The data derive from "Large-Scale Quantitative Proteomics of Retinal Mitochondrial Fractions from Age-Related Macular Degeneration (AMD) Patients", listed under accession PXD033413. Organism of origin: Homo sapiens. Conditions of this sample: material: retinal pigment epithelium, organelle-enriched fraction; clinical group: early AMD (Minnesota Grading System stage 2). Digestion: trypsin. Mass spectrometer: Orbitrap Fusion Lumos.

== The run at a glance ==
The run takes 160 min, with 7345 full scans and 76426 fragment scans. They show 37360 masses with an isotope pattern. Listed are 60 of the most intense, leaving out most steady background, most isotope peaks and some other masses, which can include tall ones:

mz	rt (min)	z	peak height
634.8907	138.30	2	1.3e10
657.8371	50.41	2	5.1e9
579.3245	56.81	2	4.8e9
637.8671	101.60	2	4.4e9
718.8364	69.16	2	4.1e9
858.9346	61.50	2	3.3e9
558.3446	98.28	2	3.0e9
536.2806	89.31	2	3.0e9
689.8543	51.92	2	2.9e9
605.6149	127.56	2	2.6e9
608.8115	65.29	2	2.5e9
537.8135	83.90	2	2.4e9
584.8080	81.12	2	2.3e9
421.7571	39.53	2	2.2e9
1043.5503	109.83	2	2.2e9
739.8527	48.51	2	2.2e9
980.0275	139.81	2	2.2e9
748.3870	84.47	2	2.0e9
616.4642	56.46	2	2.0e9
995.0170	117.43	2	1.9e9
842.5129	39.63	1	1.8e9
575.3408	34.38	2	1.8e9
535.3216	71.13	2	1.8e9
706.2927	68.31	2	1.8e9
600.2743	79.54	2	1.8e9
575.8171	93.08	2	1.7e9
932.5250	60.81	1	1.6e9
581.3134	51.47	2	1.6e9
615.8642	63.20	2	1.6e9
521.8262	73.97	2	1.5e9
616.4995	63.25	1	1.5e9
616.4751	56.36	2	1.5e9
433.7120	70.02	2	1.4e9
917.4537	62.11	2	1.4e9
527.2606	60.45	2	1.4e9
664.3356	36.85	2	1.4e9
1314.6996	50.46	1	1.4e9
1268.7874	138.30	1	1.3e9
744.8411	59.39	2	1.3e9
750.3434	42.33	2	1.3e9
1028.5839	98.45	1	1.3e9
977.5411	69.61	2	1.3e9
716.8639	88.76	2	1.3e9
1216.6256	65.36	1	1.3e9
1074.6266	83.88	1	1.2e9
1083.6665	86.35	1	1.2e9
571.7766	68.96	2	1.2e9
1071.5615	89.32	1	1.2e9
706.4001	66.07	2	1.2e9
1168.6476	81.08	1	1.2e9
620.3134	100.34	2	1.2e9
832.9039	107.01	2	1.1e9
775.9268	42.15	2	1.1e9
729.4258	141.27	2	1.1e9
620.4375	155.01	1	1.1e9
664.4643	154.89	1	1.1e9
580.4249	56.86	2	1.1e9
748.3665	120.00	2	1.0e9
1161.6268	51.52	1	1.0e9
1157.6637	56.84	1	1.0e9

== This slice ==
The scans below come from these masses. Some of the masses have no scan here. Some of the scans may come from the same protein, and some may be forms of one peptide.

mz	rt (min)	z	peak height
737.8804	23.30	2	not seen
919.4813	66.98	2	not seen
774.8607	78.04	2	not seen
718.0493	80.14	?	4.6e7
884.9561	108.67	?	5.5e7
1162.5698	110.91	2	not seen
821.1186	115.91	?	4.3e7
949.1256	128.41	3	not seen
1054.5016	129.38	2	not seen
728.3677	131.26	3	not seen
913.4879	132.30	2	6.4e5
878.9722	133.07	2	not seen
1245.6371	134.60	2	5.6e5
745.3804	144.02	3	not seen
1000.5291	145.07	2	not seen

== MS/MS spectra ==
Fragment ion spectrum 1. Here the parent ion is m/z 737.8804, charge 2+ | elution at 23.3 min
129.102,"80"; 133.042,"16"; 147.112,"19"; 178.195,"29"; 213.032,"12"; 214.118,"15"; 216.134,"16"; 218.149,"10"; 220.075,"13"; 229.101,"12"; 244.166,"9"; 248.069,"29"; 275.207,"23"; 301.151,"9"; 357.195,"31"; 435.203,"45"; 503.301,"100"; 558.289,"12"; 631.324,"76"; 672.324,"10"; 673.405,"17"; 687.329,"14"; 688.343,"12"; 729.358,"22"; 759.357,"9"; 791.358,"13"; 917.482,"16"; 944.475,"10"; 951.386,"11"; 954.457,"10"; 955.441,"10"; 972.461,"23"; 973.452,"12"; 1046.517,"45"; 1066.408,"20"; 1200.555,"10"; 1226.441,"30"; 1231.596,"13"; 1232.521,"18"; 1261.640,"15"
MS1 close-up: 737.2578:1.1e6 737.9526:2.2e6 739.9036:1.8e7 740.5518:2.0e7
Best match: VNSKEEN[Deamidated]GIPMKK
Confidence: firm
Competing matches: none found
Source protein: Inorganic pyrophosphatase 2, mitochondrial (PPA2, Q9H2U2)
Fragment assignments:
129.102,"80" y_1-18; 133.042,"16" none; 147.112,"19" y_1; 178.195,"29" none; 213.032,"12" none; 214.118,"15" b_2; 216.134,"16" internal-SK; 218.149,"10" none; 220.075,"13" none; 229.101,"12" internal-PM; 244.166,"9" none; 248.069,"29" none; 275.207,"23" y_2; 301.151,"9" b_3; 357.195,"31" internal-PMK; 435.203,"45" none; 503.301,"100" y_4; 558.289,"12" b_5; 631.324,"76" y_11^2; 672.324,"10" none; 673.405,"17" y_6; 687.329,"14" b_6; 688.343,"12" y_12^2; 729.358,"22" none; 759.357,"9" none; 791.358,"13" none; 917.482,"16" y_8; 944.475,"10" none; 951.386,"11" none; 954.457,"10" b_9-18; 955.441,"10" b_9-17; 972.461,"23" b_9; 973.452,"12" none; 1046.517,"45" y_9; 1066.408,"20" none; 1200.555,"10" b_11; 1226.441,"30" none; 1231.596,"13" none; 1232.521,"18" none; 1261.640,"15" y_11

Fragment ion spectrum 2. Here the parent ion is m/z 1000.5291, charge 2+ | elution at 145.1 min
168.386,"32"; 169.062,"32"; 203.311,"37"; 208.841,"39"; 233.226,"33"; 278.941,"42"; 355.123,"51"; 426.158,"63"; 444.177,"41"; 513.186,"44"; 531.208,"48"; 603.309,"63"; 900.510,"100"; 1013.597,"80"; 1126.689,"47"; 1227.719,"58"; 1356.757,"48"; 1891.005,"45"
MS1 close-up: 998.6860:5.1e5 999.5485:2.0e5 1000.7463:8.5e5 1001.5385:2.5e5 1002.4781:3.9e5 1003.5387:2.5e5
Best match: [Gln->pyro-Glu]-QSSSASLETLLALLQAEGAK
Confidence: good
Competing matches: none found
Source protein: Vacuolar protein sorting-associated protein 37B (VPS37B, Q9H9H4)
Fragment assignments:
168.386,"32" none; 169.062,"32" none; 203.311,"37" none; 208.841,"39" none; 233.226,"33" none; 278.941,"42" none; 355.123,"51" b_4-18; 426.158,"63" b_5-18; 444.177,"41" b_5; 513.186,"44" b_6-18; 531.208,"48" b_6; 603.309,"63" y_6; 900.510,"100" y_9; 1013.597,"80" y_10; 1126.689,"47" y_11; 1227.719,"58" y_12; 1356.757,"48" y_13; 1891.005,"45" none

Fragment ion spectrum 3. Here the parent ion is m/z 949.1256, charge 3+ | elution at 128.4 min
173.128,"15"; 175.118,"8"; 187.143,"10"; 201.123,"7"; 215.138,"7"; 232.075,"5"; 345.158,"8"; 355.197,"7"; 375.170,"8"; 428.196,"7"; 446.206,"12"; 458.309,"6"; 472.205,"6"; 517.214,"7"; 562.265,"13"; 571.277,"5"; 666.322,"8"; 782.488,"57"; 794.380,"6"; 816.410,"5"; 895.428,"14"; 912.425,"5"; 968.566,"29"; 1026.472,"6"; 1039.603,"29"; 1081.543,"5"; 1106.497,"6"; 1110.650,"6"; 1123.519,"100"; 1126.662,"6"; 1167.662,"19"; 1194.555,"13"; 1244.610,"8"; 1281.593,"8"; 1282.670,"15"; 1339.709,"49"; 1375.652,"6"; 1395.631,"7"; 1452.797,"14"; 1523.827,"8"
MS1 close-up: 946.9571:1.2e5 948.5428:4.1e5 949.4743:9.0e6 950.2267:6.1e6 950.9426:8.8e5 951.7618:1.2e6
Best match: SLSSDVQVATFTLTNSAPMTQSFQER
Confidence: good
Competing matches: none found
Source protein: Endonuclease domain-containing 1 protein (ENDOD1, O94919)
Fragment assignments:
173.128,"15" a_2; 175.118,"8" y_1; 187.143,"10" internal-TL-28; 201.123,"7" b_2; 215.138,"7" internal-TL; 232.075,"5" none; 345.158,"8" none; 355.197,"7" none; 375.170,"8" none; 428.196,"7" none; 446.206,"12" none; 458.309,"6" none; 472.205,"6" b_5-18; 517.214,"7" none; 562.265,"13" y_9^2; 571.277,"5" b_6-18; 666.322,"8" y_5; 782.488,"57" none; 794.380,"6" y_6; 816.410,"5" b_8; 895.428,"14" y_7; 912.425,"5" none; 968.566,"29" none; 1026.472,"6" y_8; 1039.603,"29" none; 1081.543,"5" none; 1106.497,"6" y_9-17; 1110.650,"6" none; 1123.519,"100" y_9; 1126.662,"6" none; 1167.662,"19" none; 1194.555,"13" y_10; 1244.610,"8" none; 1281.593,"8" y_11; 1282.670,"15" none; 1339.709,"49" none; 1375.652,"6" none; 1395.631,"7" y_12; 1452.797,"14" none; 1523.827,"8" none

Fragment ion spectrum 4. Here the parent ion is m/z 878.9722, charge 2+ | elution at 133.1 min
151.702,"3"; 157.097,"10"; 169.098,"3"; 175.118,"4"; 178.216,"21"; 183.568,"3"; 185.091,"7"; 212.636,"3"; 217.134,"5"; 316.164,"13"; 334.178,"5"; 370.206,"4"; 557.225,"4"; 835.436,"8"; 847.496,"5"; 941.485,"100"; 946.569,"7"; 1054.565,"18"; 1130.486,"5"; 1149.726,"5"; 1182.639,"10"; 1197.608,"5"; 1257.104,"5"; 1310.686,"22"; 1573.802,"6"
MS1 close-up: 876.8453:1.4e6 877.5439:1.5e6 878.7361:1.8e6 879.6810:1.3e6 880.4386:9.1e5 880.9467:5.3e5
Best match: VSFLGAQLPPEVAAMAR
Confidence: good
Competing matches: none found
Source protein: COMM domain-containing protein 5 (COMMD5, Q9GZQ3)
Fragment assignments:
151.702,"3" none; 157.097,"10" none; 169.098,"3" b_2-18; 175.118,"4" y_1; 178.216,"21" none; 183.568,"3" none; 185.091,"7" none; 212.636,"3" none; 217.134,"5" none; 316.164,"13" b_3-18; 334.178,"5" b_3; 370.206,"4" internal-LGAQ; 557.225,"4" none; 835.436,"8" none; 847.496,"5" none; 941.485,"100" y_9; 946.569,"7" none; 1054.565,"18" y_10; 1130.486,"5" none; 1149.726,"5" none; 1182.639,"10" y_11; 1197.608,"5" none; 1257.104,"5" none; 1310.686,"22" y_13; 1573.802,"6" none

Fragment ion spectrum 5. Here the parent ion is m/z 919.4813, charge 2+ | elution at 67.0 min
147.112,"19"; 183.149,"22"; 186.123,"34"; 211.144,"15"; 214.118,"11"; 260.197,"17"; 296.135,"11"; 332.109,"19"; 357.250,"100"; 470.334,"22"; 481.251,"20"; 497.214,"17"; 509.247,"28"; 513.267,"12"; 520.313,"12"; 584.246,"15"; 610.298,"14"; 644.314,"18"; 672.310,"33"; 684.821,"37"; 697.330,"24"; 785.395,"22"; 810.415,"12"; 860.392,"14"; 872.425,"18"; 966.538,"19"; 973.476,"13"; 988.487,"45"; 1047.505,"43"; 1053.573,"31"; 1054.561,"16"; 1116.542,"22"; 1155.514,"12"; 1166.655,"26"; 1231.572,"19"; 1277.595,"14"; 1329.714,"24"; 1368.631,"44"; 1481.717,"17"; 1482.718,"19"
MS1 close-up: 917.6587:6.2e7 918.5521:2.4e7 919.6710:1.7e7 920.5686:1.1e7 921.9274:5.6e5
Best match: NVTGHYISPFHDIPLK
Confidence: firm
Competing matches: none found
Source protein: Inorganic pyrophosphatase 2, mitochondrial (PPA2, Q9H2U2)
Fragment assignments:
147.112,"19" y_1; 183.149,"22" internal-IP-28; 186.123,"34" a_2; 211.144,"15" internal-IP; 214.118,"11" b_2; 260.197,"17" y_2; 296.135,"11" internal-TGH; 332.109,"19" none; 357.250,"100" y_3; 470.334,"22" y_4; 481.251,"20" a_5; 497.214,"17" internal-PFHD; 509.247,"28" b_5; 513.267,"12" none; 520.313,"12" none; 584.246,"15" none; 610.298,"14" internal-PFHDI; 644.314,"18" a_6; 672.310,"33" b_6; 684.821,"37" b_12^2; 697.330,"24" none; 785.395,"22" b_7; 810.415,"12" none; 860.392,"14" none; 872.425,"18" b_8; 966.538,"19" y_8; 973.476,"13" none; 988.487,"45" none; 1047.505,"43" none; 1053.573,"31" y_9; 1054.561,"16" none; 1116.542,"22" b_10; 1155.514,"12" none; 1166.655,"26" y_10; 1231.572,"19" none; 1277.595,"14" none; 1329.714,"24" y_11; 1368.631,"44" b_12; 1481.717,"17" b_13; 1482.718,"19" b_13 M+1

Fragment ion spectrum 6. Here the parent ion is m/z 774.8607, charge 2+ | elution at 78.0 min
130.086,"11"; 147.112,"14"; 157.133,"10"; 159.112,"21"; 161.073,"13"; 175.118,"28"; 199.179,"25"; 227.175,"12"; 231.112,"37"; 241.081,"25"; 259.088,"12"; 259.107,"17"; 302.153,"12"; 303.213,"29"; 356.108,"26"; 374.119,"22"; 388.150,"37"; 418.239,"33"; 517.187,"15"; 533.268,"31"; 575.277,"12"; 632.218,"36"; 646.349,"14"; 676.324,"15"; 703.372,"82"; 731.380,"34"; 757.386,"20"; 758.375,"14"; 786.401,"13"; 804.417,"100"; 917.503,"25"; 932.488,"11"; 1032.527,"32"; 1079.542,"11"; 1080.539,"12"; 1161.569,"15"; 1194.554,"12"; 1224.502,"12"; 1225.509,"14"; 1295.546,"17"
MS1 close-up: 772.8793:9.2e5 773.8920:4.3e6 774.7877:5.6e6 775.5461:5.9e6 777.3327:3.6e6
Best match: [Glu->pyro-Glu]-EFEEDLTGIDDRK
Confidence: fair
Competing matches: none found
Source protein: Retinol-binding protein 1 (RBP1, P09455), if the peptide is right
Fragment assignments:
130.086,"11" y_1-17; 147.112,"14" y_1; 157.133,"10" none; 159.112,"21" none; 161.073,"13" none; 175.118,"28" none; 199.179,"25" none; 227.175,"12" none; 231.112,"37" a_2; 241.081,"25" none; 259.088,"12" none; 259.107,"17" b_2; 302.153,"12" none; 303.213,"29" y_2; 356.108,"26" internal-EED-18; 374.119,"22" internal-EED; 388.150,"37" b_3; 418.239,"33" y_3; 517.187,"15" b_4; 533.268,"31" y_4; 575.277,"12" none; 632.218,"36" b_5; 646.349,"14" y_5; 676.324,"15" none; 703.372,"82" y_6; 731.380,"34" none; 757.386,"20" none; 758.375,"14" none; 786.401,"13" y_7-18; 804.417,"100" y_7; 917.503,"25" y_8; 932.488,"11" none; 1032.527,"32" y_9; 1079.542,"11" none; 1080.539,"12" none; 1161.569,"15" y_10; 1194.554,"12" none; 1224.502,"12" none; 1225.509,"14" none; 1295.546,"17" none

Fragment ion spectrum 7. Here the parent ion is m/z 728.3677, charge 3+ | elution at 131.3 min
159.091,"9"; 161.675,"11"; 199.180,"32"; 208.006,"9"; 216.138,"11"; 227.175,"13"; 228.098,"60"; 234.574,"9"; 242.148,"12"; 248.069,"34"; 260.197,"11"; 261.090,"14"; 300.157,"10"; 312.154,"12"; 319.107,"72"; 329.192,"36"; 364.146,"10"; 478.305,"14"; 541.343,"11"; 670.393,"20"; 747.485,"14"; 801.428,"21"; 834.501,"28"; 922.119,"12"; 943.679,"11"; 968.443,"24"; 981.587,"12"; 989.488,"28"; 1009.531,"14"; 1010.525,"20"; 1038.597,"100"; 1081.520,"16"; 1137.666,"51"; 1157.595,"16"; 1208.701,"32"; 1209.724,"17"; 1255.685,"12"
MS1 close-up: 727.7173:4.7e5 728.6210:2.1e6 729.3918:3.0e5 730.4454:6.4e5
Best match: VSNHQSSLDLLGMMEVLPGR
Confidence: good
Competing matches: none found
Source protein: 1-acyl-sn-glycerol-3-phosphate acyltransferase alpha (AGPAT1, Q99943)
Fragment assignments:
159.091,"9" none; 161.675,"11" none; 199.180,"32" none; 208.006,"9" none; 216.138,"11" none; 227.175,"13" none; 228.098,"60" none; 234.574,"9" none; 242.148,"12" none; 248.069,"34" none; 260.197,"11" none; 261.090,"14" none; 300.157,"10" none; 312.154,"12" none; 319.107,"72" none; 329.192,"36" y_3; 364.146,"10" none; 478.305,"14" none; 541.343,"11" y_5; 670.393,"20" y_6; 747.485,"14" none; 801.428,"21" y_7; 834.501,"28" none; 922.119,"12" none; 943.679,"11" none; 968.443,"24" b_9; 981.587,"12" none; 989.488,"28" y_9; 1009.531,"14" none; 1010.525,"20" none; 1038.597,"100" none; 1081.520,"16" b_10; 1137.666,"51" none; 1157.595,"16" none; 1208.701,"32" none; 1209.724,"17" none; 1255.685,"12" none

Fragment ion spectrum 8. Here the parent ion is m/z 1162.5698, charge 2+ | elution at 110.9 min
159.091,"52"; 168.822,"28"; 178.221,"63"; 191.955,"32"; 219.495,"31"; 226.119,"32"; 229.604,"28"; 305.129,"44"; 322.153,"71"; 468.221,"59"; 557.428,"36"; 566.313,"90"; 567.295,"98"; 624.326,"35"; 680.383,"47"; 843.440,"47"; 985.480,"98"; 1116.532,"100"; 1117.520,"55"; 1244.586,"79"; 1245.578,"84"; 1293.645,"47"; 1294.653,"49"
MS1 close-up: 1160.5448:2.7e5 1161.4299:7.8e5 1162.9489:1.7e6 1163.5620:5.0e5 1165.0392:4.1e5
Best match: GSSVHVLYSTPAC[Carbamidomethyl]YLWELNK
Confidence: good
Competing matches: none found
Source protein: Lysosomal alpha-mannosidase (MAN2B1, O00754)
Fragment assignments:
159.091,"52" imm W; 168.822,"28" none; 178.221,"63" none; 191.955,"32" none; 219.495,"31" none; 226.119,"32" none; 229.604,"28" none; 305.129,"44" none; 322.153,"71" none; 468.221,"59" b_5; 557.428,"36" none; 566.313,"90" none; 567.295,"98" b_6; 624.326,"35" none; 680.383,"47" b_7; 843.440,"47" b_8; 985.480,"98" none; 1116.532,"100" none; 1117.520,"55" none; 1244.586,"79" none; 1245.578,"84" none; 1293.645,"47" y_10; 1294.653,"49" y_10 M+1

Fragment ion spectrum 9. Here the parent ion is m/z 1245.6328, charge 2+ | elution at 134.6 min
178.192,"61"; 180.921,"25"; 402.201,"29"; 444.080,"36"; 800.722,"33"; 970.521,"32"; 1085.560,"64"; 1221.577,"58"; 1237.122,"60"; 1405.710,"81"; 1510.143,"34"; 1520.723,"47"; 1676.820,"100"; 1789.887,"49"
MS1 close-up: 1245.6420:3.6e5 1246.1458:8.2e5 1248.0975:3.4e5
Best match: KGSELWLGVDALGLNIYEQNDR
Confidence: good
Competing matches: none found
Source protein: Moesin (MSN, P26038)
Fragment assignments:
178.192,"61" none; 180.921,"25" none; 402.201,"29" b_4; 444.080,"36" none; 800.722,"33" none; 970.521,"32" b_9; 1085.560,"64" b_10; 1221.577,"58" y_10; 1237.122,"60" precursor-17^2; 1405.710,"81" y_12; 1510.143,"34" none; 1520.723,"47" y_13; 1676.820,"100" y_15; 1789.887,"49" y_16

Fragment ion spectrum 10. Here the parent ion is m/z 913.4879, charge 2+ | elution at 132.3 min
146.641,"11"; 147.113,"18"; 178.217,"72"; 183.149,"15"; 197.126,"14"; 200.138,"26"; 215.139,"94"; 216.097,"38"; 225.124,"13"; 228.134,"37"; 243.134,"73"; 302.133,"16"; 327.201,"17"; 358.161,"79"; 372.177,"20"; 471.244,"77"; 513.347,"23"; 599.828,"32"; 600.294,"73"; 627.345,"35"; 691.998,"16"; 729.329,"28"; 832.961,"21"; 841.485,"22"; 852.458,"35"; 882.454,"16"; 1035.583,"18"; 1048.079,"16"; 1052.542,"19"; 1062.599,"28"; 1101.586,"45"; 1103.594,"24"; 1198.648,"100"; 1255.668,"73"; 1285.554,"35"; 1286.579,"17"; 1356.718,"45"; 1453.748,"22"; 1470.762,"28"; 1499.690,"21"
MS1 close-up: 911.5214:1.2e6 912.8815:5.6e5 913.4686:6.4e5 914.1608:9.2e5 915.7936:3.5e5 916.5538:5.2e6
Best match: ELINTGPPYTLYFGIK
Confidence: firm
Competing matches: none found
Source protein: Band 4.1-like protein 4A (EPB41L4A, Q9HCS5)
Fragment assignments:
146.641,"11" none; 147.113,"18" y_1; 178.217,"72" none; 183.149,"15" none; 197.126,"14" none; 200.138,"26" internal-IN-28; 215.139,"94" a_2; 216.097,"38" internal-NT; 225.124,"13" b_2-18; 228.134,"37" internal-IN; 243.134,"73" b_2; 302.133,"16" none; 327.201,"17" none; 358.161,"79" none; 372.177,"20" none; 471.244,"77" none; 513.347,"23" none; 599.828,"32" y_10^2; 600.294,"73" none; 627.345,"35" y_5; 691.998,"16" none; 729.329,"28" none; 832.961,"21" none; 841.485,"22" y_7; 852.458,"35" none; 882.454,"16" none; 1035.583,"18" none; 1048.079,"16" none; 1052.542,"19" none; 1062.599,"28" none; 1101.586,"45" y_9; 1103.594,"24" none; 1198.648,"100" y_10; 1255.668,"73" y_11; 1285.554,"35" none; 1286.579,"17" none; 1356.718,"45" y_12; 1453.748,"22" none; 1470.762,"28" y_13; 1499.690,"21" none

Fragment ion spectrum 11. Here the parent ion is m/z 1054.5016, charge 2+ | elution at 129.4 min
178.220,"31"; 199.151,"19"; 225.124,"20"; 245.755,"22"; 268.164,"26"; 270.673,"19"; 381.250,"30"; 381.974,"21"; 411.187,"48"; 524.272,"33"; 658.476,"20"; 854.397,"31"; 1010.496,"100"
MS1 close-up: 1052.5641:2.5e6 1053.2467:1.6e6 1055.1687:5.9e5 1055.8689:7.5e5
Best match: [Gln->pyro-Glu]-QIEGLDQSMLPQYC[Carbamidomethyl]TTIK
Confidence: good
Competing matches: none found
Source protein: Kinase D-interacting substrate of 220 kDa (KIDINS220, Q9ULH0)
Fragment assignments:
178.220,"31" none; 199.151,"19" none; 225.124,"20" b_2; 245.755,"22" none; 268.164,"26" none; 270.673,"19" none; 381.250,"30" none; 381.974,"21" none; 411.187,"48" b_4; 524.272,"33" b_5; 658.476,"20" none; 854.397,"31" b_8; 1010.496,"100" y_8

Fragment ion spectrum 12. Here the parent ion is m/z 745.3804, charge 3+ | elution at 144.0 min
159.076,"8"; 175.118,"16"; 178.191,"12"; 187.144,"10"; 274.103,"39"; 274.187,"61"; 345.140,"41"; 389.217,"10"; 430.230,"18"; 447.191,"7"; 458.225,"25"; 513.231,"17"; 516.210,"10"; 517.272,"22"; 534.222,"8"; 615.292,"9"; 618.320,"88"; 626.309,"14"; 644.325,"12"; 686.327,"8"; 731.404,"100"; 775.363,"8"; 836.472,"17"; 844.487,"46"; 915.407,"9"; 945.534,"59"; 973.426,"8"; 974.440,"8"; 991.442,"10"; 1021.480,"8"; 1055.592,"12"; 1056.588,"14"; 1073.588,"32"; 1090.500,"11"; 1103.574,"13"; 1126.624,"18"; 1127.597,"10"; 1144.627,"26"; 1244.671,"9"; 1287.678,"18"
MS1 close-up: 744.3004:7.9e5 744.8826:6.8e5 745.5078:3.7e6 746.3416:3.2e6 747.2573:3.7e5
Best match: TGDAISVMSEVAQTLLTQDVR
Confidence: firm
Competing matches: none found
Source protein: 1-acyl-sn-glycerol-3-phosphate acyltransferase alpha (AGPAT1, Q99943)
Fragment assignments:
159.076,"8" b_2; 175.118,"16" y_1; 178.191,"12" none; 187.144,"10" none; 274.103,"39" b_3; 274.187,"61" y_2; 345.140,"41" b_4; 389.217,"10" y_3; 430.230,"18" a_5; 447.191,"7" internal-VMSE; 458.225,"25" b_5; 513.231,"17" none; 516.210,"10" none; 517.272,"22" y_4; 534.222,"8" none; 615.292,"9" none; 618.320,"88" y_5; 626.309,"14" b_7-18; 644.325,"12" b_7; 686.327,"8" none; 731.404,"100" y_6; 775.363,"8" b_8; 836.472,"17" none; 844.487,"46" y_7; 915.407,"9" none; 945.534,"59" y_8; 973.426,"8" b_10-18; 974.440,"8" none; 991.442,"10" b_10; 1021.480,"8" none; 1055.592,"12" y_9-18; 1056.588,"14" y_9-18 M+1; 1073.588,"32" y_9; 1090.500,"11" b_11; 1103.574,"13" none; 1126.624,"18" y_10-18; 1127.597,"10" y_10-17; 1144.627,"26" y_10; 1244.671,"9" none; 1287.678,"18" none

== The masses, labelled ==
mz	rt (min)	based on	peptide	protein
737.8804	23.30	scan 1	VNSKEEN[Deamidated]GIPMKK	PPA2
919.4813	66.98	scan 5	NVTGHYISPFHDIPLK	PPA2
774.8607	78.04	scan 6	[Glu->pyro-Glu]-EFEEDLTGIDDRK (uncertain)	RBP1, if the peptide is right
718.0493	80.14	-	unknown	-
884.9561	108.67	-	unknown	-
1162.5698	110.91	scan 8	GSSVHVLYSTPAC[Carbamidomethyl]YLWELNK	MAN2B1
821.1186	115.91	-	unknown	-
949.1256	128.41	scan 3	SLSSDVQVATFTLTNSAPMTQSFQER	ENDOD1
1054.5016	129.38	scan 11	[Gln->pyro-Glu]-QIEGLDQSMLPQYC[Carbamidomethyl]TTIK	KIDINS220
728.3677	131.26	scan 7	VSNHQSSLDLLGMMEVLPGR	AGPAT1
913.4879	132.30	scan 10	ELINTGPPYTLYFGIK	EPB41L4A
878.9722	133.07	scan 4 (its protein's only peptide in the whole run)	VSFLGAQLPPEVAAMAR	COMMD5 (rests on one peptide)
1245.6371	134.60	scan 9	KGSELWLGVDALGLNIYEQNDR	MSN
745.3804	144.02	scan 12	TGDAISVMSEVAQTLLTQDVR	AGPAT1
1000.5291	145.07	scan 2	[Gln->pyro-Glu]-QSSSASLETLLALLQAEGAK	VPS37B

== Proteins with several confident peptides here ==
- Scans 1 and 5: 2 peptides of Inorganic pyrophosphatase 2, mitochondrial (PPA2, Q9H2U2). These scans cover residues 54-82 of its 334 residues.
- Scans 7 and 12: 2 peptides of 1-acyl-sn-glycerol-3-phosphate acyltransferase alpha (AGPAT1, Q99943). These scans cover residues 101-120 and 152-172 of its 283 residues.